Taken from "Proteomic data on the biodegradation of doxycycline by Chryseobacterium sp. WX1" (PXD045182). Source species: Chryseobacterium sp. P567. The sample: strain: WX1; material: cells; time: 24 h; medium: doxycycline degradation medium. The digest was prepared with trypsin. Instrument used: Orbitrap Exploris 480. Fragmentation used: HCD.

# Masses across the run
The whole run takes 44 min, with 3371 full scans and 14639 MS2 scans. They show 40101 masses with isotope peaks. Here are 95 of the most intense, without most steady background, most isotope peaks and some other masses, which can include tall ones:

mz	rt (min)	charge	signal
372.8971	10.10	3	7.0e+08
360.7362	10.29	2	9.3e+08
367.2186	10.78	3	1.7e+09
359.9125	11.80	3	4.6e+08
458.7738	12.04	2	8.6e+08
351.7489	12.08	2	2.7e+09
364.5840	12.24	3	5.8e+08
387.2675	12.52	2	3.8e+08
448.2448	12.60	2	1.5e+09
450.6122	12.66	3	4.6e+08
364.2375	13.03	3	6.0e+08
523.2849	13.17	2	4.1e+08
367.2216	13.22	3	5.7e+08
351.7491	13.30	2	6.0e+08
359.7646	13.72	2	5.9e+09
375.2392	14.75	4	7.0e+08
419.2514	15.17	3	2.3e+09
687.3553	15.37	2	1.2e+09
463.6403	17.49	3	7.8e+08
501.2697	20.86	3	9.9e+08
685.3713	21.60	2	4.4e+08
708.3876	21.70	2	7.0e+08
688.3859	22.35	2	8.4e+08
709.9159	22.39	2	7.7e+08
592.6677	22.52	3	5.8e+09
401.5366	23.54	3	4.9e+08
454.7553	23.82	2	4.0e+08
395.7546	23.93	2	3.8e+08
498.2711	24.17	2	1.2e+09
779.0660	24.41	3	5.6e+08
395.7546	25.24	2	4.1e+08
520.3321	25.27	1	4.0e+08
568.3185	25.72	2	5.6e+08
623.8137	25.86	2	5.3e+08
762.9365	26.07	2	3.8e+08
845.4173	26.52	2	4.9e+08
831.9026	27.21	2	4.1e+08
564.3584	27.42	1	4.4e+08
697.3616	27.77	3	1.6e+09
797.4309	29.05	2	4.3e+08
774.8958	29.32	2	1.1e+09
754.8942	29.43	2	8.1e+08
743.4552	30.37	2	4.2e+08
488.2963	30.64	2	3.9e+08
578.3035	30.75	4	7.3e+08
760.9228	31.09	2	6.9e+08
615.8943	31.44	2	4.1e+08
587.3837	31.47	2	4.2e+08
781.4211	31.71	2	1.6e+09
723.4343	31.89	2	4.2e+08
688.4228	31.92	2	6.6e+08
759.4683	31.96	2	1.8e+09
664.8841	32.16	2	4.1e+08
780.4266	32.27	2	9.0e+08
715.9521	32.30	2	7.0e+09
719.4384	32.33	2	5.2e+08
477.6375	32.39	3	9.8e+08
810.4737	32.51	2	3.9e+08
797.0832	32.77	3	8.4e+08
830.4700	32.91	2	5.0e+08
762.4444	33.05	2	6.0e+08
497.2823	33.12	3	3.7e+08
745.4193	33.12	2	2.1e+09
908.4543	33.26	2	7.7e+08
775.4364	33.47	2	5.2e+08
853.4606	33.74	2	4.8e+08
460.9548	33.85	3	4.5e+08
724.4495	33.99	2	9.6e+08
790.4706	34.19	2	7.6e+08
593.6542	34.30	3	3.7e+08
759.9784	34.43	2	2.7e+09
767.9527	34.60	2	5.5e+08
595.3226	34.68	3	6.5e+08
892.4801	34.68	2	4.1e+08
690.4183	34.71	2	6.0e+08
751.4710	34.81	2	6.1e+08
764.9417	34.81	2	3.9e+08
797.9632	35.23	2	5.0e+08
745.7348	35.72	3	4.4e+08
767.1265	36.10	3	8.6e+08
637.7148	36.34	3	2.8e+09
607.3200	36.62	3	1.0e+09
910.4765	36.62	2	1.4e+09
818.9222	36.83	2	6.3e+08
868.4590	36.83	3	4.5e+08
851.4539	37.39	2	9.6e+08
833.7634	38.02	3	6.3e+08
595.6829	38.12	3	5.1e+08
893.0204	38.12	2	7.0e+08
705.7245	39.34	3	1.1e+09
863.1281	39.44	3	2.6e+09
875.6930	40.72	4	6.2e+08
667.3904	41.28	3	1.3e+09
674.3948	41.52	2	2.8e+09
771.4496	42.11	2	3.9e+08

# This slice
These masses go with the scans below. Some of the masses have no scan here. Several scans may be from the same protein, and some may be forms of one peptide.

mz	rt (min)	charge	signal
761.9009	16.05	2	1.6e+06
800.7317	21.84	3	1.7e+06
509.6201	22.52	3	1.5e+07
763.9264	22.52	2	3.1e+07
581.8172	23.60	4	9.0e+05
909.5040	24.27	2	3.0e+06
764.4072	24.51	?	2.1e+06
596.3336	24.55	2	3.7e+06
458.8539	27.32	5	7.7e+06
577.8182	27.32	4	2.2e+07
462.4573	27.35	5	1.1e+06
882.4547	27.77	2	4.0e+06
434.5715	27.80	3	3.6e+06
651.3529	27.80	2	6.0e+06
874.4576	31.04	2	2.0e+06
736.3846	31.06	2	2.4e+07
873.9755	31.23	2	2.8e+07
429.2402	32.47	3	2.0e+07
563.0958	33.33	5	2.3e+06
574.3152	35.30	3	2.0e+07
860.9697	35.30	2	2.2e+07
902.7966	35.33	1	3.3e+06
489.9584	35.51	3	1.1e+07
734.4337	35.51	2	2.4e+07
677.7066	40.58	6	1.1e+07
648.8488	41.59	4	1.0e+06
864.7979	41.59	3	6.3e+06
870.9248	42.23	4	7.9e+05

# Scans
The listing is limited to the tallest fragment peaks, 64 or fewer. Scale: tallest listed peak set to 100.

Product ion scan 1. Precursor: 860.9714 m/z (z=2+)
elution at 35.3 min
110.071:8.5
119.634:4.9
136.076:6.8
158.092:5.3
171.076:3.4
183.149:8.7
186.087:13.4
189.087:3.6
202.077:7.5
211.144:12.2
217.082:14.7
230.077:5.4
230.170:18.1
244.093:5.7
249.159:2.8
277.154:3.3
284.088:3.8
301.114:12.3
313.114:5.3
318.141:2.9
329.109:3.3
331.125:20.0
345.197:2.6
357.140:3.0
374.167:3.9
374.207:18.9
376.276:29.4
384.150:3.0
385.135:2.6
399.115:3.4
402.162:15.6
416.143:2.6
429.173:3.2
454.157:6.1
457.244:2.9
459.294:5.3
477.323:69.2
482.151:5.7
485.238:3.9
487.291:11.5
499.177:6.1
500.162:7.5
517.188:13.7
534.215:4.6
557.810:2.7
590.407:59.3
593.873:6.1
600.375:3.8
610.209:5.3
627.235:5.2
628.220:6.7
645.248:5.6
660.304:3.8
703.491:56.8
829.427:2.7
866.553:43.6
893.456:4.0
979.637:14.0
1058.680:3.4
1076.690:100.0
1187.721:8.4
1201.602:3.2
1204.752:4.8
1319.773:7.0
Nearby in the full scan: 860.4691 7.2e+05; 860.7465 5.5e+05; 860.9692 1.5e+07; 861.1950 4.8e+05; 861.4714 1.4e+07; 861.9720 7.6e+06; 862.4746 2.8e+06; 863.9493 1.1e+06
ID: TDNADQPLYLITK[TMT6plex]
Estimated confidence: confident
Could also be: none
From: Membrane protein insertase YidC (yidC, A0A411DKB3, Chryseobacterium indologenes)
Identified fragments:
* 376.276 = y_1 +K[TMT6plex]
* 477.323 = y_2 +T
* 590.407 = y_3 +I
* 703.491 = y_4 +L
* 866.553 = y_5 +Y
* 979.637 = y_6 +L
* 1076.690 = y_7 +P
* 1204.752 = y_8 +Q
* 1319.773 = y_9 +D
* 217.082 = b_2 +TD
* 331.125 = b_3 +N
* 402.162 = b_4 +A
* 517.188 = b_5 +D
* 645.248 = b_6 +Q
* 1058.680 = y_7-H2O
* 1187.721 = y_8-NH3
* 593.873 = y_8-H2O^2+
* 313.114 = b_3-H2O
* 384.150 = b_4-H2O
* 385.135 = b_4-NH3
* 499.177 = b_5-H2O
* 500.162 = b_5-NH3
* 627.235 = b_6-H2O
* 628.220 = b_6-NH3
* 189.087 = a_2
* 374.167 = a_4
* 158.092 = internal NA-CO
* 183.149 = internal PL-CO
* 186.087 = internal NA
* 211.144 = internal PL
* 230.077 = internal DN
* 244.093 = internal DQ
* 249.159 = internal LY-CO
* 277.154 = internal LY
* 301.114 = internal DNA
* 374.207 = internal PLY
* 416.143 = internal DNAD
* 429.173 = internal NADQ
* 487.291 = internal PLYL
* 600.375 = internal PLYLI
* 136.076 = immonium Y
* 230.170 = intact tag

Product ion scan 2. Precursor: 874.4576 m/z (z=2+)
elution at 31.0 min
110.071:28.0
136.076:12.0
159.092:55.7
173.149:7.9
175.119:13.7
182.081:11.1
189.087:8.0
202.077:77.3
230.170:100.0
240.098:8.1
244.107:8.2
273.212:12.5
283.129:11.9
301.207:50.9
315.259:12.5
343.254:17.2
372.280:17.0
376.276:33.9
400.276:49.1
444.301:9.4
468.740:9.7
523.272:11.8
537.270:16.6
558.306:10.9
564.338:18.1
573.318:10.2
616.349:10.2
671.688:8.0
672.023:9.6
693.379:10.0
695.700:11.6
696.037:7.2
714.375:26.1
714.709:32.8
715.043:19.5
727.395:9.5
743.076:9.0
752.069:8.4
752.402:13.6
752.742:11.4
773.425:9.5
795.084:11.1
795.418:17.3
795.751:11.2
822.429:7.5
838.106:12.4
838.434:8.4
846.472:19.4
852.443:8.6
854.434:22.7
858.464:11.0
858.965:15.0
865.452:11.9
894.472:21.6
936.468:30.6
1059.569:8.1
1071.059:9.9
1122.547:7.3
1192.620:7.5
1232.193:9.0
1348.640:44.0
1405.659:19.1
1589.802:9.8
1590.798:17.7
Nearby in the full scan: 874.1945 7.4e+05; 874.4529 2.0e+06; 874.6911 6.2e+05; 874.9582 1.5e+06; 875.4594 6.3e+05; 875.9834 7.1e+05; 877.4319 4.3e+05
ID: [TMT6plex]-AVPEWNEEGMK[TMT6plex]
Estimated confidence: confident
Could also be: none
From: L-aspartate oxidase (nadB, A0A411DR77, Chryseobacterium indologenes)
Identified fragments:
* 376.276 = y_1 +K[TMT6plex]
* 564.338 = y_3 +GM
* 693.379 = y_4 +E
* 822.429 = y_5 +E
* 936.468 = y_6 +N
* 468.740 = y_6^2+
* 1122.547 = y_7 +W
* 1348.640 = y_9 +PE
* 301.207 = b_1 +[TMT6plex]-A
* 400.276 = b_2 +V
* 273.212 = a_1
* 372.280 = a_2
* 865.452 = precursor-H2O^2+
* 159.092 = immonium W
* 230.170 = intact tag

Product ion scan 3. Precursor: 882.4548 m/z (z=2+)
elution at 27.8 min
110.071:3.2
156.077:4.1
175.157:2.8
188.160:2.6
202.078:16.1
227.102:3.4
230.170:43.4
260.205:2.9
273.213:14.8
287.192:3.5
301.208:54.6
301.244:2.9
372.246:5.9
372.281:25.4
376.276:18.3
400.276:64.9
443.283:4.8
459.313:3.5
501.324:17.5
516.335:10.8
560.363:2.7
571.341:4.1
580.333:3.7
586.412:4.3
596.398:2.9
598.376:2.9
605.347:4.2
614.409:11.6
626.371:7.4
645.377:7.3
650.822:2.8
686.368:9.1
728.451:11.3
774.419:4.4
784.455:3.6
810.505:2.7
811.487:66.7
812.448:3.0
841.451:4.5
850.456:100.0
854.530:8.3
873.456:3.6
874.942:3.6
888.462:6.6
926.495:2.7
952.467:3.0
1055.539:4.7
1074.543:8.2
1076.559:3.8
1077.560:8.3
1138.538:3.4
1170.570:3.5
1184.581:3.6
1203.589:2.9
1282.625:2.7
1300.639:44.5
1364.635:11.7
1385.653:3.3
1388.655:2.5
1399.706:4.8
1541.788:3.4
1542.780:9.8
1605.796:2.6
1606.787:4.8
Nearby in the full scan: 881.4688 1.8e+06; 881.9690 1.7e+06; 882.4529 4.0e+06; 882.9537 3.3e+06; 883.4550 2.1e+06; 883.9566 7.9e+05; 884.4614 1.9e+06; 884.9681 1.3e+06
Against scan 2, this peptide measures about 15.99 Da heavier. The peaks in common include that scan's b_1, b_2 and y_1. Moved by the same mass: that scan's y_3 to 580.333, y_6 to 952.467, y_7 to 1138.538, y_9 to 1364.635.
ID: [TMT6plex]-AVPEWNEEGM[Oxidation]K[TMT6plex]
Estimated confidence: confident
Could also be: none
From: L-aspartate oxidase (nadB, A0A411DR77, Chryseobacterium indologenes)
Identified fragments:
* 376.276 = y_1 +K[TMT6plex]
* 580.333 = y_3 +GM[Oxidation]
* 952.467 = y_6 +NEE
* 1138.538 = y_7 +W
* 1364.635 = y_9 +PE
* 301.208 = b_1 +[TMT6plex]-A
* 400.276 = b_2 +V
* 626.371 = b_4 +PE
* 812.448 = b_5 +W
* 926.495 = b_6 +N
* 1055.539 = b_7 +E
* 1184.581 = b_8 +E
* 459.313 = y_2-CH4SO
* 516.335 = y_3-CH4SO
* 645.377 = y_4-CH4SO
* 774.419 = y_5-CH4SO
* 888.462 = y_6-CH4SO
* 1074.543 = y_7-CH4SO
* 1203.589 = y_8-CH4SO
* 1300.639 = y_9-CH4SO
* 1399.706 = y_10-CH4SO
* 273.213 = a_1
* 372.281 = a_2
* 598.376 = a_4
* 784.455 = a_5
* 850.456 = precursor-CH4SO^2+
* 873.456 = precursor-H2O^2+
* 230.170 = intact tag

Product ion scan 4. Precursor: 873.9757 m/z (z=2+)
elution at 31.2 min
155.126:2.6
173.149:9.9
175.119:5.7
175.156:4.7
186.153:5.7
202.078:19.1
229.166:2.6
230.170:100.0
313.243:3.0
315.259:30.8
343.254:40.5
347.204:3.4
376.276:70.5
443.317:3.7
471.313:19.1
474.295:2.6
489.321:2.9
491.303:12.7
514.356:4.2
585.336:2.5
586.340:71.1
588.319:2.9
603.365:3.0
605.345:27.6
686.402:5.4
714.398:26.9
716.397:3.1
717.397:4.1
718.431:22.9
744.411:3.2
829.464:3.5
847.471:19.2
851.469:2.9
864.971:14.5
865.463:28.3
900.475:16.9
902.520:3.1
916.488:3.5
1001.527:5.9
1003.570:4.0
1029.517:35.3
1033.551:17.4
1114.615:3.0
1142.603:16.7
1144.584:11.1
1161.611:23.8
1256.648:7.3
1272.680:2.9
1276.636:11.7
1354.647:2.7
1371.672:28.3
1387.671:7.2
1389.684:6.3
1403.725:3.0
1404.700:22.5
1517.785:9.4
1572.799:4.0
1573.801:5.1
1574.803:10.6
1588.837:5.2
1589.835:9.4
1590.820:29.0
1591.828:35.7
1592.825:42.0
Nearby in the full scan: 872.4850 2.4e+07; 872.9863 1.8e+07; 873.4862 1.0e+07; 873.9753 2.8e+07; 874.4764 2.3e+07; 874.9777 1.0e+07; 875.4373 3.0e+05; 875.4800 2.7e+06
ID: [TMT6plex]-IQDQWEINDK[TMT6plex]
Estimated confidence: confident
Could also be: none
From: TonB-dependent receptor (EU348_15540, A0A411DU58, Chryseobacterium indologenes)
Identified fragments:
* 376.276 = y_1 +K[TMT6plex]
* 491.303 = y_2 +D
* 605.345 = y_3 +N
* 718.431 = y_4 +I
* 847.471 = y_5 +E
* 1033.551 = y_6 +W
* 1161.611 = y_7 +Q
* 1276.636 = y_8 +D
* 1404.700 = y_9 +Q
* 343.254 = b_1 +[TMT6plex]-I
* 471.313 = b_2 +Q
* 586.340 = b_3 +D
* 714.398 = b_4 +Q
* 900.475 = b_5 +W
* 1029.517 = b_6 +E
* 1142.603 = b_7 +I
* 1256.648 = b_8 +N
* 1371.672 = b_9 +D
* 588.319 = y_3-NH3
* 829.464 = y_5-H2O
* 1144.584 = y_7-NH3
* 1387.671 = y_9-NH3
* 1354.647 = b_9-NH3
* 315.259 = a_1
* 443.317 = a_2
* 686.402 = a_4
* 1001.527 = a_6
* 1114.615 = a_7
* 864.971 = precursor-H2O^2+
* 865.463 = precursor-NH3^2+
* 230.170 = intact tag

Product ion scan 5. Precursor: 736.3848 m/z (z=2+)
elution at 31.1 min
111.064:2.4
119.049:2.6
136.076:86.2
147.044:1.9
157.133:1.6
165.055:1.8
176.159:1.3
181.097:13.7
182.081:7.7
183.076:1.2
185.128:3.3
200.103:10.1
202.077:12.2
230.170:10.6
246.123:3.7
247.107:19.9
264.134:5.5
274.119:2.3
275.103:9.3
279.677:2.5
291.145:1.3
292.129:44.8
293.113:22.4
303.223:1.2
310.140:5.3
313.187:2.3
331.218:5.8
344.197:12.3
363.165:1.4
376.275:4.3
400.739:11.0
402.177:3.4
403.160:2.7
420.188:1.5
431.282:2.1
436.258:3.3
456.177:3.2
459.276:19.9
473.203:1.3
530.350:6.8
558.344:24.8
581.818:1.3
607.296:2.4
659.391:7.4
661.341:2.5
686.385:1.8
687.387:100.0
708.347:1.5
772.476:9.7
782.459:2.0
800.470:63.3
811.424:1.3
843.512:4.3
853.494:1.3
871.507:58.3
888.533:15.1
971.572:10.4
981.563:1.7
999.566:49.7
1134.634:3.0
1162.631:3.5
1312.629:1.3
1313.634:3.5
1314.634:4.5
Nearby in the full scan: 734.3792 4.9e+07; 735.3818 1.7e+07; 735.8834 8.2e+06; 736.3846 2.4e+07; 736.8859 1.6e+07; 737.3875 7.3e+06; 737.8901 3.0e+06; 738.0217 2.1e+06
ID: [TMT6plex]-TQVELAQYQY
Estimated confidence: confident
Could also be: none
From: GTPase HflX (hflX, A0AAD0YY08, Chryseobacterium indologenes)
Identified fragments:
* 182.081 = y_1 +Y
* 310.140 = y_2 +Q
* 473.203 = y_3 +Y
* 331.218 = b_1 +[TMT6plex]-T
* 459.276 = b_2 +Q
* 558.344 = b_3 +V
* 687.387 = b_4 +E
* 800.470 = b_5 +L
* 871.507 = b_6 +A
* 999.566 = b_7 +Q
* 1162.631 = b_8 +Y
* 292.129 = y_2-H2O
* 293.113 = y_2-NH3
* 456.177 = y_3-NH3
* 782.459 = b_5-H2O
* 853.494 = b_6-H2O
* 981.563 = b_7-H2O
* 303.223 = a_1
* 431.282 = a_2
* 530.350 = a_3
* 659.391 = a_4
* 772.476 = a_5
* 843.512 = a_6
* 971.572 = a_7
* 1134.634 = a_8
* 157.133 = internal LA-CO
* 185.128 = internal LA
* 200.103 = internal AQ
* 313.187 = internal LAQ
* 363.165 = internal AQY
* 420.188 = internal QYQ
* 136.076 = immonium Y
* 230.170 = intact tag

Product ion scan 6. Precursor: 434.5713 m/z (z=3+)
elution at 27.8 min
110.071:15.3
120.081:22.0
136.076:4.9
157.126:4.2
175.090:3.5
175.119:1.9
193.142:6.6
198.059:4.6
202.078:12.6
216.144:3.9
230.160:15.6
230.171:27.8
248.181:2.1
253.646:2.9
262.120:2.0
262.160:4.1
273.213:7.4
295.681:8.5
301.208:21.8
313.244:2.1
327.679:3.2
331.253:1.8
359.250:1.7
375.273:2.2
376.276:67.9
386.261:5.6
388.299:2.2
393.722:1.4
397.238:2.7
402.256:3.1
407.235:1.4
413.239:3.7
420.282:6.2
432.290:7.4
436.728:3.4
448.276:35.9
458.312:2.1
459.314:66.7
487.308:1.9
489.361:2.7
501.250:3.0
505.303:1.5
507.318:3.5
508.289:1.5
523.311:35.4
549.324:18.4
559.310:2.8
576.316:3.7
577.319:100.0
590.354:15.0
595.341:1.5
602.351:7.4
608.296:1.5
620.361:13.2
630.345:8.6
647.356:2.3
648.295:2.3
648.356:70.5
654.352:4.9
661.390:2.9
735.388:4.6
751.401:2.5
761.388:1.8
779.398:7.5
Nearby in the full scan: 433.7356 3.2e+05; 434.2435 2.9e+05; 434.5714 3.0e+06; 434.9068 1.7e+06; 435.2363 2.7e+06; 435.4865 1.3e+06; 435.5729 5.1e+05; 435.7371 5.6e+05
ID: [TMT6plex]-AFEAMM[Oxidation]K[TMT6plex]
Estimated confidence: confident
Could also be: none
From: Dipeptidase (EU348_02590, A0A411DI90, Chryseobacterium indologenes)
Identified fragments:
* 376.276 = y_1 +K[TMT6plex]
* 523.311 = y_2 +M[Oxidation]
* 262.160 = y_2^2+
* 654.352 = y_3 +M
* 327.679 = y_3^2+
* 501.250 = y_6^2+ +FEA
* 301.208 = b_1 +[TMT6plex]-A
* 448.276 = b_2 +F
* 577.319 = b_3 +E
* 648.356 = b_4 +A
* 779.398 = b_5 +M
* 359.250 = y_1-NH3
* 459.314 = y_2-CH4SO
* 505.303 = y_2-H2O
* 230.160 = y_2-CH4SO^2+
* 253.646 = y_2-NH3^2+
* 590.354 = y_3-CH4SO
* 295.681 = y_3-CH4SO^2+
* 661.390 = y_4-CH4SO
* 559.310 = b_3-H2O
* 630.345 = b_4-H2O
* 761.388 = b_5-H2O
* 273.213 = a_1
* 420.282 = a_2
* 549.324 = a_3
* 620.361 = a_4
* 751.401 = a_5
* 413.239 = precursor-CH4SO^3+
* 120.081 = immonium F
* 230.171 = intact tag

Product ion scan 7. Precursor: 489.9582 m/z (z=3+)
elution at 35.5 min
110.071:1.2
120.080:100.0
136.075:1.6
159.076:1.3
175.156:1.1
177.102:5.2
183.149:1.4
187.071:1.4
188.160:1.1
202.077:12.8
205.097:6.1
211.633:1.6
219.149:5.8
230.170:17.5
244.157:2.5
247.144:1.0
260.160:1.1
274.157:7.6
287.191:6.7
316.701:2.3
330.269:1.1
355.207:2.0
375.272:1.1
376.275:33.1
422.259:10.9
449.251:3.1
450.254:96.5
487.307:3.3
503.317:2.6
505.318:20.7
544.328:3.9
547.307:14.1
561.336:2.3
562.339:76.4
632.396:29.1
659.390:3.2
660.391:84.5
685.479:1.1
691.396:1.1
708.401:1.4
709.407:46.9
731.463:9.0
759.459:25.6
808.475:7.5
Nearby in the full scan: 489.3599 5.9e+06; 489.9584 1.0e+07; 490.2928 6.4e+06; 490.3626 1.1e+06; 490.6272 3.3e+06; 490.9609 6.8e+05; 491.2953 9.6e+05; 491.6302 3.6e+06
ID: [TMT6plex]-GYPIVFGEK[TMT6plex]
Estimated confidence: confident
Could also be: none
From: Dipeptidase (EU348_02590, A0A411DI90, Chryseobacterium indologenes)
Identified fragments:
* 376.275 = y_1 +K[TMT6plex]
* 505.318 = y_2 +E
* 562.339 = y_3 +G
* 709.407 = y_4 +F
* 355.207 = y_4^2+
* 808.475 = y_5 +V
* 287.191 = b_1 +[TMT6plex]-G
* 450.254 = b_2 +Y
* 547.307 = b_3 +P
* 660.391 = b_4 +I
* 759.459 = b_5 +V
* 487.307 = y_2-H2O
* 244.157 = y_2-H2O^2+
* 544.328 = y_3-H2O
* 691.396 = y_4-H2O
* 422.259 = a_2
* 632.396 = a_4
* 731.463 = a_5
* 159.076 = internal GE-CO
* 177.102 = internal FG-CO
* 187.071 = internal GE
* 205.097 = internal FG
* 219.149 = internal VF-CO
* 247.144 = internal VF
* 120.080 = immonium F
* 136.075 = immonium Y
* 230.170 = intact tag

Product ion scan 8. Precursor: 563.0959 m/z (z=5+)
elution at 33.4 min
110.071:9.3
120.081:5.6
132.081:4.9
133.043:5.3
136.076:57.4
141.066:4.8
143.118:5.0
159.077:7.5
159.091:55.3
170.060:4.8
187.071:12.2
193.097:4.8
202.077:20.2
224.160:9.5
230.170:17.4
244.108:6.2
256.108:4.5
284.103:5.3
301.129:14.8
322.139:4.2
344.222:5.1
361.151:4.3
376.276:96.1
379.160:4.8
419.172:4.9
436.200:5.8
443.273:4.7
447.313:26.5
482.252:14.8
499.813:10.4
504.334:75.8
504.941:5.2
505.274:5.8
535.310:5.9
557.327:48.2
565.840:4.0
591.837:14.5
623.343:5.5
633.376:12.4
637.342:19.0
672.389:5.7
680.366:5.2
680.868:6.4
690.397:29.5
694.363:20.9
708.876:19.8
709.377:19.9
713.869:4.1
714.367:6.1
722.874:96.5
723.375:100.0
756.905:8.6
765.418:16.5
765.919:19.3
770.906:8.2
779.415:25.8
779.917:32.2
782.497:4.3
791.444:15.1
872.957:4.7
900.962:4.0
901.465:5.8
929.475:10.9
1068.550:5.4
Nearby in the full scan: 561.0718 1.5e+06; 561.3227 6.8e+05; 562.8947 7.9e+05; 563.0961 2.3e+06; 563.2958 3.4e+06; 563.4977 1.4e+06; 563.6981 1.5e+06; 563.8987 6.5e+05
ID: [TMT6plex]-TSIRPTLDC[Carbamidomethyl]NGIWGGYTGEGAK[TMT6plex]
Estimated confidence: confident
Could also be: none
From: Dipeptidase (EU348_02590, A0A411DI90, Chryseobacterium indologenes)
Identified fragments:
* 376.276 = y_1 +K[TMT6plex]
* 447.313 = y_2 +A
* 224.160 = y_2^2+
* 504.334 = y_3 +G
* 633.376 = y_4 +E
* 690.397 = y_5 +G
* 791.444 = y_6 +T
* 1068.550 = y_9 +GGY
* 344.222 = b_4^2+
* 443.273 = b_6^2+ +PT
* 499.813 = b_7^2+ +L
* 557.327 = b_8^2+ +D
* 637.342 = b_9^2+ +C[Carbamidomethyl]
* 694.363 = b_10^2+ +N
* 722.874 = b_11^2+ +G
* 779.415 = b_12^2+ +I
* 900.962 = b_14^2+ +WG
* 929.475 = b_15^2+ +G
* 672.389 = y_5-H2O
* 713.869 = b_11-H2O^2+
* 714.367 = b_11-NH3^2+
* 770.906 = b_12-NH3^2+
* 141.066 = internal TG-H2O
* 159.077 = internal TG
* 187.071 = internal GE
* 244.108 = internal WG
* 301.129 = internal WGG
* 322.139 = internal GYT
* 379.160 = internal GGYT
* 133.043 = immonium C(cam)
* 136.076 = immonium Y
* 159.091 = immonium W
* 230.170 = intact tag
* 723.375 = b_11^2+ isotope
* 779.917 = b_12^2+ isotope
* 901.465 = b_14^2+ isotope

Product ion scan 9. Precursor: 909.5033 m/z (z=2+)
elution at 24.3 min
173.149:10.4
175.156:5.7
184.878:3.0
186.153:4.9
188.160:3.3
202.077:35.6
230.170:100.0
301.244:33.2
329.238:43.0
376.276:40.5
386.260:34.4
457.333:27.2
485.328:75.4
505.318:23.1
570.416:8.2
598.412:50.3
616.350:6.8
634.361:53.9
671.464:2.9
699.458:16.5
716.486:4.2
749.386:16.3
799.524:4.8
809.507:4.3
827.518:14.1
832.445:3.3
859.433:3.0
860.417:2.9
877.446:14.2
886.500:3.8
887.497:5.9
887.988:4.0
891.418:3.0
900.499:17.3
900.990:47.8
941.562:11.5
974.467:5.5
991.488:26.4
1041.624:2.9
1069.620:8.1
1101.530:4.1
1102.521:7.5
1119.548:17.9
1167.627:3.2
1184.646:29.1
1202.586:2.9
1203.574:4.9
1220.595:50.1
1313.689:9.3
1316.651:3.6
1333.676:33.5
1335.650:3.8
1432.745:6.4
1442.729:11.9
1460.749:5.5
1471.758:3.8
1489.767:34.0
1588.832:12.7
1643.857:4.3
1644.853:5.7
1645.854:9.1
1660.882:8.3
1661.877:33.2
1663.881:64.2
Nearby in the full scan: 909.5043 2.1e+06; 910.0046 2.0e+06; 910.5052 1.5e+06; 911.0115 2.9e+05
ID: [TMT6plex]-VGVITQNQDEEK[TMT6plex]
Estimated confidence: confident
Could also be: none
From: GTPase HflX (hflX, A0AAD0YY08, Chryseobacterium indologenes)
Identified fragments:
* 376.276 = y_1 +K[TMT6plex]
* 505.318 = y_2 +E
* 634.361 = y_3 +E
* 749.386 = y_4 +D
* 877.446 = y_5 +Q
* 991.488 = y_6 +N
* 1119.548 = y_7 +Q
* 1220.595 = y_8 +T
* 1333.676 = y_9 +I
* 1432.745 = y_10 +V
* 1489.767 = y_11 +G
* 329.238 = b_1 +[TMT6plex]-V
* 386.260 = b_2 +G
* 485.328 = b_3 +V
* 598.412 = b_4 +I
* 699.458 = b_5 +T
* 827.518 = b_6 +Q
* 941.562 = b_7 +N
* 1069.620 = b_8 +Q
* 1184.646 = b_9 +D
* 1313.689 = b_10 +E
* 1442.729 = b_11 +E
* 616.350 = y_3-H2O
* 859.433 = y_5-H2O
* 860.417 = y_5-NH3
* 974.467 = y_6-NH3
* 1101.530 = y_7-H2O
* 1102.521 = y_7-NH3
* 1202.586 = y_8-H2O
* 1203.574 = y_8-NH3
* 1316.651 = y_9-NH3
* 1471.758 = y_11-H2O
* 809.507 = b_6-H2O
* 1167.627 = b_9-NH3
* 301.244 = a_1
* 457.333 = a_3
* 570.416 = a_4
* 671.464 = a_5
* 799.524 = a_6
* 1041.624 = a_8
* 900.499 = precursor-H2O^2+
* 900.990 = precursor-NH3^2+
* 230.170 = intact tag

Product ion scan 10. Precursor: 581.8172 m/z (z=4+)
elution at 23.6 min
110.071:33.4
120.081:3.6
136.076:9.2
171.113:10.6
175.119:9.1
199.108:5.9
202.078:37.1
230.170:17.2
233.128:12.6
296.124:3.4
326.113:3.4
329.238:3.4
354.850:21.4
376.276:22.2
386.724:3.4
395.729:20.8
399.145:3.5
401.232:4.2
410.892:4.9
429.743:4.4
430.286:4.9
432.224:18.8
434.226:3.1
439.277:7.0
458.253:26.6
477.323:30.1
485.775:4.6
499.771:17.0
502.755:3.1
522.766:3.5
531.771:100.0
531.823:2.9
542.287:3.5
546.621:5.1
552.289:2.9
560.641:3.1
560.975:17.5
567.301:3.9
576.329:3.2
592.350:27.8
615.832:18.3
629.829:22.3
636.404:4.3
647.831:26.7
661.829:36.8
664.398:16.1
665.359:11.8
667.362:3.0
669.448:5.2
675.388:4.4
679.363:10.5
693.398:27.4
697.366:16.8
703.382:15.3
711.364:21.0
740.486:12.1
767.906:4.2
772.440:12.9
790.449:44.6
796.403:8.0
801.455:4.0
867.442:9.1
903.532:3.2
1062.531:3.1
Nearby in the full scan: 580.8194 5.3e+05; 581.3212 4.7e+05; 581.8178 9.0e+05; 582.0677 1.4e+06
ID: [TMT6plex]-VTPHHGGM[Oxidation]PYVLPTDTK[TMT6plex]
Estimated confidence: confident
Could also be: none
From: Dipeptidase (EU348_02590, A0A411DI90, Chryseobacterium indologenes) (or a close relative)
Identified fragments:
* 376.276 = y_1 +K[TMT6plex]
* 477.323 = y_2 +T
* 592.350 = y_3 +D
* 693.398 = y_4 +T
* 790.449 = y_5 +P
* 395.729 = y_5^2+
* 903.532 = y_6 +L
* 329.238 = b_1 +[TMT6plex]-V
* 430.286 = b_2 +T
* 664.398 = b_4 +PH
* 801.455 = b_5 +H
* 401.232 = b_5^2+
* 429.743 = b_6^2+ +G
* 458.253 = b_7^2+ +G
* 1062.531 = b_8 +M[Oxidation]
* 531.771 = b_8^2+
* 354.850 = b_8^3+
* 661.829 = b_10^2+ +PY
* 711.364 = b_11^2+ +V
* 767.906 = b_12^2+ +L
* 675.388 = y_4-H2O
* 772.440 = y_5-H2O
* 386.724 = y_5-H2O^2+
* 522.766 = b_8-H2O^2+
* 636.404 = a_4
* 171.113 = internal TP-CO
* 199.108 = internal TP
* 399.145 = internal HGGM[Oxidation]
* 110.071 = immonium H
* 136.076 = immonium Y
* 230.170 = intact tag

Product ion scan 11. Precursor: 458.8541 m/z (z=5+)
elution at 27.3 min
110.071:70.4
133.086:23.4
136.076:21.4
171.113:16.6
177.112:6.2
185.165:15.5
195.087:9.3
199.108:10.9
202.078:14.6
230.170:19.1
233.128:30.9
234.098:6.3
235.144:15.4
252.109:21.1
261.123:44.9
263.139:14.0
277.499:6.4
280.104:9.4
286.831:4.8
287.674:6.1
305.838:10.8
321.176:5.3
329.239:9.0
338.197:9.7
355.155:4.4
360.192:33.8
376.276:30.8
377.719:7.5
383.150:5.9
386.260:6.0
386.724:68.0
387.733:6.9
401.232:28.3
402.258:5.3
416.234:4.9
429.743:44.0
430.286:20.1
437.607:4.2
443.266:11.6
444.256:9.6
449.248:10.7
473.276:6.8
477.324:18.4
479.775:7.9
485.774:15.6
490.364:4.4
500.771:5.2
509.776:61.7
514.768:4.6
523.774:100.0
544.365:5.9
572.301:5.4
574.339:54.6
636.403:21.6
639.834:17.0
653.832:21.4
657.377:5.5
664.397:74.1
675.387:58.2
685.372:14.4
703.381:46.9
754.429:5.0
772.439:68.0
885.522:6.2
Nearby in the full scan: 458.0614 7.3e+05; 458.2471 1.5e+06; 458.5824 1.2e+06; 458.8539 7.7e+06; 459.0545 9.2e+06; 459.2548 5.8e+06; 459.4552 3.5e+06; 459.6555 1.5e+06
Compared with scan 10, the neutral mass is about 34.01 Da lighter. Recurring here: that scan's b_1, b_2, b_4, b_5^2+, b_6^2+, y_1 and y_2.
ID: [TMT6plex]-VTPHHGGMPYVLPTD[Dehydrated]TK[TMT6plex]
Estimated confidence: leaning
Could also be: [TMT6plex]-VTPHHGGMPYVLPT[Dehydrated]DTK[TMT6plex] (doubtful)
Too few site-determining ions to place the modification firmly.
From: Dipeptidase (EU348_02590, A0A411DI90, Chryseobacterium indologenes) (or a close relative)
Identified fragments for the leading candidate:
* 376.276 = y_1 +K[TMT6plex]
* 477.324 = y_2 +T
* 574.339 = y_3 +D[Dehydrated]
* 287.674 = y_3^2+
* 675.387 = y_4 +T
* 338.197 = y_4^2+
* 772.439 = y_5 +P
* 386.724 = y_5^2+
* 885.522 = y_6 +L
* 443.266 = y_6^2+
* 329.239 = b_1 +[TMT6plex]-V
* 430.286 = b_2 +T
* 664.397 = b_4 +PH
* 401.232 = b_5^2+ +H
* 429.743 = b_6^2+ +G
* 286.831 = b_6^3+
* 305.838 = b_7^3+ +G
* 523.774 = b_8^2+ +M
* 572.301 = b_9^2+ +P
* 653.832 = b_10^2+ +Y
* 657.377 = y_4-H2O
* 754.429 = y_5-H2O
* 377.719 = y_5-H2O^2+
* 449.248 = b_7-H2O^2+
* 514.768 = b_8-H2O^2+
* 636.403 = a_4
* 171.113 = internal TP-CO
* 195.087 = internal HG
* 199.108 = internal TP
* 233.128 = internal PY-CO
* 235.144 = internal YV-CO
* 252.109 = internal HGG
* 261.123 = internal PY
* 263.139 = internal YV
* 360.192 = internal PYV
* 383.150 = internal HGGM
* 473.276 = internal PYVL
* 110.071 = immonium H
* 136.076 = immonium Y
* 230.170 = intact tag

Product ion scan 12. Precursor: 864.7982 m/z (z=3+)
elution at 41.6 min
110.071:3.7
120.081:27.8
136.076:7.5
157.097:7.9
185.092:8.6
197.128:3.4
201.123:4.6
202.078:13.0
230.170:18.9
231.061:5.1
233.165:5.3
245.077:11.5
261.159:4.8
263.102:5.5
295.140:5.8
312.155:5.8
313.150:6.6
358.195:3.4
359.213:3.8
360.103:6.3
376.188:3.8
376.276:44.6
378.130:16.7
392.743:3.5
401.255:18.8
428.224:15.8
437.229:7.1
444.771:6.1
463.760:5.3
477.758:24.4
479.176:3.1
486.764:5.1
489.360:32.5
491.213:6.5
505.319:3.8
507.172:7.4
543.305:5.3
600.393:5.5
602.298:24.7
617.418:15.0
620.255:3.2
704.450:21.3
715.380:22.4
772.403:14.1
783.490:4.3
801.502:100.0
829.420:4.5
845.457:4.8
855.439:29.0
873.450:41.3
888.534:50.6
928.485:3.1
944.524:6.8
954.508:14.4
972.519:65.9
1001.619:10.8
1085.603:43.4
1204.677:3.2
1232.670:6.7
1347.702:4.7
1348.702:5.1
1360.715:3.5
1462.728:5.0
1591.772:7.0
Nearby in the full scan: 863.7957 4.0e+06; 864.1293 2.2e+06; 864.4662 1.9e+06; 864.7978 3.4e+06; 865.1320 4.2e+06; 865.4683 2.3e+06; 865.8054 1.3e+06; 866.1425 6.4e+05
ID: [TMT6plex]-ENEIGTVIFDDELSPSQLK[TMT6plex]
Estimated confidence: confident
Could also be: none
From: GTPase HflX (hflX, A0AAD0YY08, Chryseobacterium indologenes)
Identified fragments:
* 376.276 = y_1 +K[TMT6plex]
* 489.360 = y_2 +L
* 617.418 = y_3 +Q
* 704.450 = y_4 +S
* 801.502 = y_5 +P
* 401.255 = y_5^2+
* 888.534 = y_6 +S
* 444.771 = y_6^2+
* 1001.619 = y_7 +L
* 1360.715 = y_10 +DDE
* 359.213 = b_1 +[TMT6plex]-E
* 602.298 = b_3 +NE
* 715.380 = b_4 +I
* 772.403 = b_5 +G
* 873.450 = b_6 +T
* 972.519 = b_7 +V
* 1085.603 = b_8 +I
* 1232.670 = b_9 +F
* 1347.702 = b_10 +D
* 1462.728 = b_11 +D
* 1591.772 = b_12 +E
* 600.393 = y_3-NH3
* 783.490 = y_5-H2O
* 392.743 = y_5-NH3^2+
* 855.439 = b_6-H2O
* 954.508 = b_7-H2O
* 845.457 = a_6
* 944.524 = a_7
* 1204.677 = a_9
* 157.097 = internal SP-CO
* 185.092 = internal SP
* 201.123 = internal TV
* 231.061 = internal DD
* 233.165 = internal IF-CO
* 245.077 = internal DE
* 261.159 = internal IF
* 263.102 = internal FD
* 295.140 = internal PSQ-H2O
* 313.150 = internal PSQ
* 360.103 = internal DDE
* 376.188 = internal IFD
* 378.130 = internal FDD
* 491.213 = internal IFDD
* 507.172 = internal FDDE
* 120.081 = immonium F
* 230.170 = intact tag
* 1348.702 = b_10 isotope

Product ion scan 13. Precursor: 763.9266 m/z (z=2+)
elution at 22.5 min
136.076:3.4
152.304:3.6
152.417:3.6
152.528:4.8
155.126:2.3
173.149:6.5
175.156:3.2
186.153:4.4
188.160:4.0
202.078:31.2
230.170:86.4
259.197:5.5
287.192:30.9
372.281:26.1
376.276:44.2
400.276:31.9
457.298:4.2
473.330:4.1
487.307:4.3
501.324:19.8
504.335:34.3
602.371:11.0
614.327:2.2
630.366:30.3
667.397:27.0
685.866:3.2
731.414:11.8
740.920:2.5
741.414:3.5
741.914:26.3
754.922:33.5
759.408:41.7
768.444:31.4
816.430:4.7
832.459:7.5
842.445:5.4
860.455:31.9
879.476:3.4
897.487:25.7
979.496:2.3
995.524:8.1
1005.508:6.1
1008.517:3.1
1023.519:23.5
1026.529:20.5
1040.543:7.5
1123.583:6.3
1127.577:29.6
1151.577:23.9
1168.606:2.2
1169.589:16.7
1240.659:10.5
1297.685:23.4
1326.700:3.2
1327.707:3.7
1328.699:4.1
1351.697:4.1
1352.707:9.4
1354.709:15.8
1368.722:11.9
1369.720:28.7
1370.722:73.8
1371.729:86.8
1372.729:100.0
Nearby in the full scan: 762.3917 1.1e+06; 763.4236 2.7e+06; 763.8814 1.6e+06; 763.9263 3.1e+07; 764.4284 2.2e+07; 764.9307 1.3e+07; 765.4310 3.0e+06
ID: [TMT6plex]-GLTEETYQK[TMT6plex]
Estimated confidence: confident
Could also be: none
From: Carboxymuconolactone decarboxylase family protein (EG352_20330, A0AAD0YZS0, Chryseobacterium indologenes)
Identified fragments:
* 376.276 = y_1 +K[TMT6plex]
* 504.335 = y_2 +Q
* 667.397 = y_3 +Y
* 768.444 = y_4 +T
* 897.487 = y_5 +E
* 1026.529 = y_6 +E
* 1127.577 = y_7 +T
* 1240.659 = y_8 +L
* 287.192 = b_1 +[TMT6plex]-G
* 400.276 = b_2 +L
* 501.324 = b_3 +T
* 630.366 = b_4 +E
* 759.408 = b_5 +E
* 860.455 = b_6 +T
* 1023.519 = b_7 +Y
* 1151.577 = b_8 +Q
* 487.307 = y_2-NH3
* 879.476 = y_5-H2O
* 1008.517 = y_6-H2O
* 842.445 = b_6-H2O
* 1005.508 = b_7-H2O
* 259.197 = a_1
* 372.281 = a_2
* 473.330 = a_3
* 602.371 = a_4
* 731.414 = a_5
* 832.459 = a_6
* 995.524 = a_7
* 1123.583 = a_8
* 754.922 = precursor-H2O^2+
* 136.076 = immonium Y
* 230.170 = intact tag

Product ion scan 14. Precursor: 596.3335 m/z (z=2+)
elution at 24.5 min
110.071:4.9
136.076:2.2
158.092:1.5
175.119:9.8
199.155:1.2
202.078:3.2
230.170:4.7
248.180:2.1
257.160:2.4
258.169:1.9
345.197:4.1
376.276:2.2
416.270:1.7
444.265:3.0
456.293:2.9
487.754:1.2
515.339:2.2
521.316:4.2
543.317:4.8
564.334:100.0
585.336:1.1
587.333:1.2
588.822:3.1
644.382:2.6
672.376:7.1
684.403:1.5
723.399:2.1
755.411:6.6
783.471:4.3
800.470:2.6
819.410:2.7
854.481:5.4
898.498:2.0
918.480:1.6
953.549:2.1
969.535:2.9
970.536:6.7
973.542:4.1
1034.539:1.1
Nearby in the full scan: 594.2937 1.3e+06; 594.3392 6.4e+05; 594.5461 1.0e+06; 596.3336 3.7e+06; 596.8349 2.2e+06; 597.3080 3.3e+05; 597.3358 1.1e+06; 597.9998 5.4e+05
ID: [TMT6plex]-DVVEM[Oxidation]VVR
Estimated confidence: confident
Could also be: none
From: L-aspartate oxidase (nadB, A0A411DR77, Chryseobacterium indologenes)
Identified fragments:
* 175.119 = y_1 +R
* 345.197 = b_1 +[TMT6plex]-D
* 444.265 = b_2 +V
* 672.376 = b_4 +VE
* 819.410 = b_5 +M[Oxidation]
* 918.480 = b_6 +V
* 158.092 = y_1-NH3
* 257.160 = y_2-NH3
* 456.293 = y_4-CH4SO
* 585.336 = y_5-CH4SO
* 684.403 = y_6-CH4SO
* 783.471 = y_7-CH4SO
* 755.411 = b_5-CH4SO
* 854.481 = b_6-CH4SO
* 953.549 = b_7-CH4SO
* 416.270 = a_2
* 515.339 = a_3
* 644.382 = a_4
* 564.334 = precursor-CH4SO^2+
* 587.333 = precursor-H2O^2+
* 230.170 = intact tag

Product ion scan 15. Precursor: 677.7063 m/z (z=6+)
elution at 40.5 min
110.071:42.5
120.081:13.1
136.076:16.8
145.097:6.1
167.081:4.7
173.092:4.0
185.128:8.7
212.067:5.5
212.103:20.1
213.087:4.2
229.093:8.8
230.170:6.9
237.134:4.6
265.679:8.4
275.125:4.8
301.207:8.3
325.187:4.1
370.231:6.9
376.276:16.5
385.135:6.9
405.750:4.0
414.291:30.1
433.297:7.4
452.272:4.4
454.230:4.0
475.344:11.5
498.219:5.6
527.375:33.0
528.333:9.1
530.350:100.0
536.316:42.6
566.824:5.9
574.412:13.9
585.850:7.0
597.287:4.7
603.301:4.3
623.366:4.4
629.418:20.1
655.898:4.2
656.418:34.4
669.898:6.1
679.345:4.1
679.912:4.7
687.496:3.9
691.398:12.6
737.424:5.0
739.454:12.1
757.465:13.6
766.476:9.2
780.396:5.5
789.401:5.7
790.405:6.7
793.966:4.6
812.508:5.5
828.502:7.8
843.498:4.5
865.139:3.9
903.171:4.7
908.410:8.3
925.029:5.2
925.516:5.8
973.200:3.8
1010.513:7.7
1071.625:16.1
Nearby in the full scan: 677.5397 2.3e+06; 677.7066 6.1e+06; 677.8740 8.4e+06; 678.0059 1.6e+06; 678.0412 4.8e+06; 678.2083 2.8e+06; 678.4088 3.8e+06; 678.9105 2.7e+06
ID: [TMT6plex]-ALLETANNSPNIEILDHHYVIDIITQHHVPGK[TMT6plex] as its M+1 isotope
Estimated confidence: fairly confident
Could also be: none
From: L-aspartate oxidase (nadB, A0A411DR77, Chryseobacterium indologenes)
Identified fragments:
* 376.276 = y_1 +K[TMT6plex]
* 433.297 = y_2 +G
* 530.350 = y_3 +P
* 265.679 = y_3^2+
* 629.418 = y_4 +V
* 766.476 = y_5 +H
* 452.272 = y_6^2+ +H
* 566.824 = y_8^2+ +TQ
* 623.366 = y_9^2+ +I
* 679.912 = y_10^2+ +I
* 737.424 = y_11^2+ +D
* 793.966 = y_12^2+ +I
* 843.498 = y_13^2+ +V
* 925.029 = y_14^2+ +Y
* 865.139 = y_20^3+
* 973.200 = y_23^3+ +PNI
* 301.207 = b_1 +[TMT6plex]-A
* 414.291 = b_2 +L
* 527.375 = b_3 +L
* 656.418 = b_4 +E
* 757.465 = b_5 +T
* 828.502 = b_6 +A
* 739.454 = b_5-H2O
* 925.516 = b_7-NH3
* 145.097 = internal TA-CO
* 173.092 = internal TA
* 212.103 = internal PN
* 229.093 = internal NN
* 237.134 = internal HV
* 275.125 = internal HH
* 325.187 = internal PNI
* 454.230 = internal PNIE
* 110.071 = immonium H
* 136.076 = immonium Y
* 230.170 = intact tag

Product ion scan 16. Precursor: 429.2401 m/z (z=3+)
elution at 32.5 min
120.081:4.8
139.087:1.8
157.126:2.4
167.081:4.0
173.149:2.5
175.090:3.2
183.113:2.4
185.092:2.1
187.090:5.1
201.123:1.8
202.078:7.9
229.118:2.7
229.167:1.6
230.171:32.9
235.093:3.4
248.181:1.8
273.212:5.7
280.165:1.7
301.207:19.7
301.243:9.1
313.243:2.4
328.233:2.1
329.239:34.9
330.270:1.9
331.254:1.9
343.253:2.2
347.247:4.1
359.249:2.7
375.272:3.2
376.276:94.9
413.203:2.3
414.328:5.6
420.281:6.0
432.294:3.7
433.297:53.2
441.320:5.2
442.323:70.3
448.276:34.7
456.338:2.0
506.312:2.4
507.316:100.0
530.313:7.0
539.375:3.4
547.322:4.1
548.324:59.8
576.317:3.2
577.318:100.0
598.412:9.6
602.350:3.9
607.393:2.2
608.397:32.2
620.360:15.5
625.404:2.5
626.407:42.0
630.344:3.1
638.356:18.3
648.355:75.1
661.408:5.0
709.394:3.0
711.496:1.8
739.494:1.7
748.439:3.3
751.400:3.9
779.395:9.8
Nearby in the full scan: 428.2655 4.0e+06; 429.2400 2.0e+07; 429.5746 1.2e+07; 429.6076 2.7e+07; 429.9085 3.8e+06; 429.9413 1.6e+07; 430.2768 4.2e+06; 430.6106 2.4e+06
Compared with scan 6, the neutral mass is about 15.99 Da lighter. Recurring here: that scan's b_1, b_2, b_3, b_4, b_5 and y_1. Moved by the same mass: scan 6's y_2 to 507.316, y_3 to 638.356.
ID: [TMT6plex]-AFEAMMK[TMT6plex]
Estimated confidence: confident
Could also be: none
From: Dipeptidase (EU348_02590, A0A411DI90, Chryseobacterium indologenes)
Identified fragments:
* 376.276 = y_1 +K[TMT6plex]
* 507.316 = y_2 +M
* 638.356 = y_3 +M
* 709.394 = y_4 +A
* 301.207 = b_1 +[TMT6plex]-A
* 448.276 = b_2 +F
* 577.318 = b_3 +E
* 648.355 = b_4 +A
* 779.395 = b_5 +M
* 359.249 = y_1-NH3
* 630.344 = b_4-H2O
* 273.212 = a_1
* 420.281 = a_2
* 620.360 = a_4
* 751.400 = a_5
* 120.081 = immonium F
* 230.171 = intact tag

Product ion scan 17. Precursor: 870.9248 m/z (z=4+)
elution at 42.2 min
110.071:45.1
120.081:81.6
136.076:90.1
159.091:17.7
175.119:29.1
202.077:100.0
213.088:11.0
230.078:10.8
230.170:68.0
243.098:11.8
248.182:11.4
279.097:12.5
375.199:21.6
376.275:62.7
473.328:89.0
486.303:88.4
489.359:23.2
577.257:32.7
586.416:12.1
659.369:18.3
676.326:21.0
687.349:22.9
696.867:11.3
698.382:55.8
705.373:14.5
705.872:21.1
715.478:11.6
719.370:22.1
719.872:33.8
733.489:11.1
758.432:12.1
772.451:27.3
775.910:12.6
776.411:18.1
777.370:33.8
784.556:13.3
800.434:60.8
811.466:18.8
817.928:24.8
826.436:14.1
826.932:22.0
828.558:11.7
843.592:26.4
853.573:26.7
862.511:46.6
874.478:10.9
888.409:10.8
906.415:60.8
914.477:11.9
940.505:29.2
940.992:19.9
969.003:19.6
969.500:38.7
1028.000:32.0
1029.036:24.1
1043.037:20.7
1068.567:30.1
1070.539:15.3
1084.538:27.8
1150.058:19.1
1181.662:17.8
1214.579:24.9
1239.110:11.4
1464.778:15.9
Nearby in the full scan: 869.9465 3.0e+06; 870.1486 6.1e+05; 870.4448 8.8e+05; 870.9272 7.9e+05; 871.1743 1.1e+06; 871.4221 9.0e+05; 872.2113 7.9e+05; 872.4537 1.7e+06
ID: [TMT6plex]-MIANLIDENGHITIDGFYDNVETVSDAER
Estimated confidence: fairly confident
Could also be: none
From: Dipeptidase (EU348_02590, A0A411DI90, Chryseobacterium indologenes)
Identified fragments:
* 175.119 = y_1 +R
* 375.199 = y_3 +AE
* 577.257 = y_5 +SD
* 676.326 = y_6 +V
* 777.370 = y_7 +T
* 906.415 = y_8 +E
* 659.369 = b_4
* 772.451 = b_5 +L
* 719.370 = b_11^2+
* 775.910 = b_12^2+ +I
* 826.436 = b_13^2+ +T
* 969.003 = b_16^2+ +IDG
* 888.409 = y_8-H2O
* 817.928 = b_13-NH3^2+
* 110.071 = immonium H
* 120.081 = immonium F
* 136.076 = immonium Y
* 230.170 = intact tag
* 719.872 = b_11^2+ isotope
* 776.411 = b_12^2+ isotope
* 826.932 = b_13^2+ isotope
* 969.500 = b_16^2+ isotope

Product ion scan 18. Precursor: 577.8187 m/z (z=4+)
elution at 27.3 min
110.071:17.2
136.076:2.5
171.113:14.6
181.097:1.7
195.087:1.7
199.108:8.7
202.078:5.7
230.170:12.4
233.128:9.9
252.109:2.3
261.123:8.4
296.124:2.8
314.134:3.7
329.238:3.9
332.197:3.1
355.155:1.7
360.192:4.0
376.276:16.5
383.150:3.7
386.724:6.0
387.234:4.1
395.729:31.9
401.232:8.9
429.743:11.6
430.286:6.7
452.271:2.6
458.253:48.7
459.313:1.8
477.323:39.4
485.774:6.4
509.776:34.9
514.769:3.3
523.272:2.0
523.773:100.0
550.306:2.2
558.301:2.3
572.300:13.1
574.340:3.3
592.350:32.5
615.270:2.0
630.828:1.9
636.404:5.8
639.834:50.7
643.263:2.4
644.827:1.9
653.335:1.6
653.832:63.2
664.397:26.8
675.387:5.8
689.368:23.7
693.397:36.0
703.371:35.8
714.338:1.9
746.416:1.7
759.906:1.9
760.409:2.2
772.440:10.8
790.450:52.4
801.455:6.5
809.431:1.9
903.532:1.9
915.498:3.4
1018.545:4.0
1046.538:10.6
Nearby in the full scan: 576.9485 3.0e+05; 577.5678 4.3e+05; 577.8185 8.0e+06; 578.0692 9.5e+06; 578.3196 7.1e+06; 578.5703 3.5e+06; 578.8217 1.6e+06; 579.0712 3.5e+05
Against scan 10, this peptide measures about 15.99 Da lighter. Recurring here: that scan's b_7^2+, y_1, y_2, y_3, y_4, y_5, y_5^2+ and y_6. Moved by the same mass, divided by the ion's charge: scan 10's b_8 to 1046.538, b_8^2+ to 523.773, b_10^2+ to 653.832, b_11^2+ to 703.371, b_12^2+ to 759.906.
ID: [TMT6plex]-VTPHHGGMPYVLPTDTK[TMT6plex]
Estimated confidence: confident
Could also be: none
From: Dipeptidase (EU348_02590, A0A411DI90, Chryseobacterium indologenes) (or a close relative)
Identified fragments:
* 376.276 = y_1 +K[TMT6plex]
* 477.323 = y_2 +T
* 592.350 = y_3 +D
* 693.397 = y_4 +T
* 790.450 = y_5 +P
* 395.729 = y_5^2+
* 903.532 = y_6 +L
* 452.271 = y_6^2+
* 329.238 = b_1 +[TMT6plex]-V
* 430.286 = b_2 +T
* 664.397 = b_4 +PH
* 801.455 = b_5 +H
* 401.232 = b_5^2+
* 429.743 = b_6^2+ +G
* 915.498 = b_7 +G
* 458.253 = b_7^2+
* 1046.538 = b_8 +M
* 523.773 = b_8^2+
* 572.300 = b_9^2+ +P
* 653.832 = b_10^2+ +Y
* 703.371 = b_11^2+ +V
* 759.906 = b_12^2+ +L
* 459.313 = y_2-H2O
* 574.340 = y_3-H2O
* 675.387 = y_4-H2O
* 772.440 = y_5-H2O
* 386.724 = y_5-H2O^2+
* 514.769 = b_8-H2O^2+
* 644.827 = b_10-H2O^2+
* 636.404 = a_4
* 1018.545 = a_8
* 171.113 = internal TP-CO
* 181.097 = internal TP-H2O
* 195.087 = internal HG
* 199.108 = internal TP
* 233.128 = internal PY-CO
* 252.109 = internal HGG
* 261.123 = internal PY
* 296.124 = internal PTD-H2O
* 314.134 = internal PTD
* 360.192 = internal PYV
* 383.150 = internal HGGM
* 110.071 = immonium H
* 136.076 = immonium Y
* 230.170 = intact tag
* 760.409 = b_12^2+ isotope

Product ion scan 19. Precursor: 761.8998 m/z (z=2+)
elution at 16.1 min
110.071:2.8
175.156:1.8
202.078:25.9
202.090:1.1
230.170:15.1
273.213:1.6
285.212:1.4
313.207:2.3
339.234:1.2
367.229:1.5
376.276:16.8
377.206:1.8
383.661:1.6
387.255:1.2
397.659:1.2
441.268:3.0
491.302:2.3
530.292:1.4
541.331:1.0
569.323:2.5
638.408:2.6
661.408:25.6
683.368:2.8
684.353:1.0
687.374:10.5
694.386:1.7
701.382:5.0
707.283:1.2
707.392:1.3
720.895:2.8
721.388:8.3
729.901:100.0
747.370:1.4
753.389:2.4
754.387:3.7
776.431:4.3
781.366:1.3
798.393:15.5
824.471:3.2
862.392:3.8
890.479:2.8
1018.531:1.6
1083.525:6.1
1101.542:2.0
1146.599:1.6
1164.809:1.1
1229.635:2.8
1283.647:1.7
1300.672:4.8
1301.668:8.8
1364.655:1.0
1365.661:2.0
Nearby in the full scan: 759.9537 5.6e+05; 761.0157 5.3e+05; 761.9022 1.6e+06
ID: [TMT6plex]-M[Oxidation]QQNN[Deamidated]GIDK[TMT6plex]
Estimated confidence: leaning
Could also be: [TMT6plex]-M[Oxidation]QQNN[Deamidated]GLDK[TMT6plex] (doubtful)
The sequence fits with Ile and with Leu.
From: Membrane protein insertase YidC (yidC, A0A411DKB3, Chryseobacterium indologenes)
Identified fragments for the leading candidate:
* 376.276 = y_1 +K[TMT6plex]
* 491.302 = y_2 +D
* 661.408 = y_4 +GI
* 776.431 = y_5 +N[Deamidated]
* 890.479 = y_6 +N
* 1018.531 = y_7 +Q
* 1146.599 = y_8 +Q
* 377.206 = b_1 +[TMT6plex]-M[Oxidation]
* 747.370 = b_4 +QQN
* 862.392 = b_5 +N[Deamidated]
* 441.268 = b_2-CH4SO
* 569.323 = b_3-CH4SO
* 683.368 = b_4-CH4SO
* 798.393 = b_5-CH4SO
* 1083.525 = b_8-CH4SO
* 729.901 = precursor-CH4SO^2+
* 753.389 = precursor-NH3^2+
* 230.170 = intact tag

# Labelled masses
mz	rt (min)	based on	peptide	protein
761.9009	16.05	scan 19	[TMT6plex]-M[Oxidation]QQNN[Deamidated]GIDK[TMT6plex] (I or L uncertain)	yidC
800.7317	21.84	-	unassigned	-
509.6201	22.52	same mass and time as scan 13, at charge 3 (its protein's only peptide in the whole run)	[TMT6plex]-GLTEETYQK[TMT6plex]	Carboxymuconolactone decarboxylase family protein (A0AAD0YZS0) (rests on one peptide)
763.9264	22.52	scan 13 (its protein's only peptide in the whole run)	[TMT6plex]-GLTEETYQK[TMT6plex]	Carboxymuconolactone decarboxylase family protein (A0AAD0YZS0) (rests on one peptide)
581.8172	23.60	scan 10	[TMT6plex]-VTPHHGGM[Oxidation]PYVLPTDTK[TMT6plex]	Dipeptidase (A0A411DI90) (or a close relative)
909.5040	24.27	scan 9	[TMT6plex]-VGVITQNQDEEK[TMT6plex]	hflX
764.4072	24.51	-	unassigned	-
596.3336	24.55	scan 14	[TMT6plex]-DVVEM[Oxidation]VVR	nadB
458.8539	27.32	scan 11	[TMT6plex]-VTPHHGGMPYVLPTD[Dehydrated]TK[TMT6plex] (site uncertain)	Dipeptidase (A0A411DI90) (or a close relative)
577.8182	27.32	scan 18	[TMT6plex]-VTPHHGGMPYVLPTDTK[TMT6plex]	Dipeptidase (A0A411DI90) (or a close relative)
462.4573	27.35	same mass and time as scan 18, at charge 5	[TMT6plex]-VTPHHGGMPYVLPTDTK[TMT6plex]	Dipeptidase (A0A411DI90) (or a close relative)
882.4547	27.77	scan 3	[TMT6plex]-AVPEWNEEGM[Oxidation]K[TMT6plex]	nadB
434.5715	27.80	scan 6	[TMT6plex]-AFEAMM[Oxidation]K[TMT6plex]	Dipeptidase (A0A411DI90)
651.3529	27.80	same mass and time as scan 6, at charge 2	[TMT6plex]-AFEAMM[Oxidation]K[TMT6plex]	Dipeptidase (A0A411DI90)
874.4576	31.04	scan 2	[TMT6plex]-AVPEWNEEGMK[TMT6plex]	nadB
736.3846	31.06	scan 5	[TMT6plex]-TQVELAQYQY	hflX
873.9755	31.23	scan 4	[TMT6plex]-IQDQWEINDK[TMT6plex]	TonB-dependent receptor (A0A411DU58)
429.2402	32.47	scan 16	[TMT6plex]-AFEAMMK[TMT6plex]	Dipeptidase (A0A411DI90)
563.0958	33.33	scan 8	[TMT6plex]-TSIRPTLDC[Carbamidomethyl]NGIWGGYTGEGAK[TMT6plex]	Dipeptidase (A0A411DI90)
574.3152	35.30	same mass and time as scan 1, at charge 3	TDNADQPLYLITK[TMT6plex]	yidC
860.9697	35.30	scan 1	TDNADQPLYLITK[TMT6plex]	yidC
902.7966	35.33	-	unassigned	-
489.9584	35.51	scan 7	[TMT6plex]-GYPIVFGEK[TMT6plex]	Dipeptidase (A0A411DI90)
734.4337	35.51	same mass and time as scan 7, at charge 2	[TMT6plex]-GYPIVFGEK[TMT6plex]	Dipeptidase (A0A411DI90)
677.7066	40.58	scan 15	[TMT6plex]-ALLETANNSPNIEILDHHYVIDIITQHHVPGK[TMT6plex] as its M+1 isotope	nadB
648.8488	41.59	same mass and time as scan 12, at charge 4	[TMT6plex]-ENEIGTVIFDDELSPSQLK[TMT6plex]	hflX
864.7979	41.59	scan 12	[TMT6plex]-ENEIGTVIFDDELSPSQLK[TMT6plex]	hflX
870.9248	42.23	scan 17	[TMT6plex]-MIANLIDENGHITIDGFYDNVETVSDAER	Dipeptidase (A0A411DI90)

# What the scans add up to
- Scans 1 and 19: 2 peptides of Membrane protein insertase YidC (yidC, A0A411DKB3, Chryseobacterium indologenes). These scans cover residues 1-9 and 106-118 of its 599 residues.
- Scans 2, 3, 14 and 15: 3 peptides of L-aspartate oxidase (nadB, A0A411DR77, Chryseobacterium indologenes). These scans cover residues 80-87, 137-168 and 421-431 of its 523 residues.
- Scans 5, 9 and 12: 3 peptides of GTPase HflX (hflX, A0AAD0YY08, Chryseobacterium indologenes). These scans cover residues 15-26, 76-94 and 126-135 of its 407 residues.
- Scans 6, 7, 8, 10, 11, 16, 17 and 18: 5 peptides of Dipeptidase (EU348_02590, A0A411DI90, Chryseobacterium indologenes). These scans cover residues 64-72, 136-142, 236-264, 298-319 and 363-379 of its 459 residues. 1 of the peptides could also come from a close relative.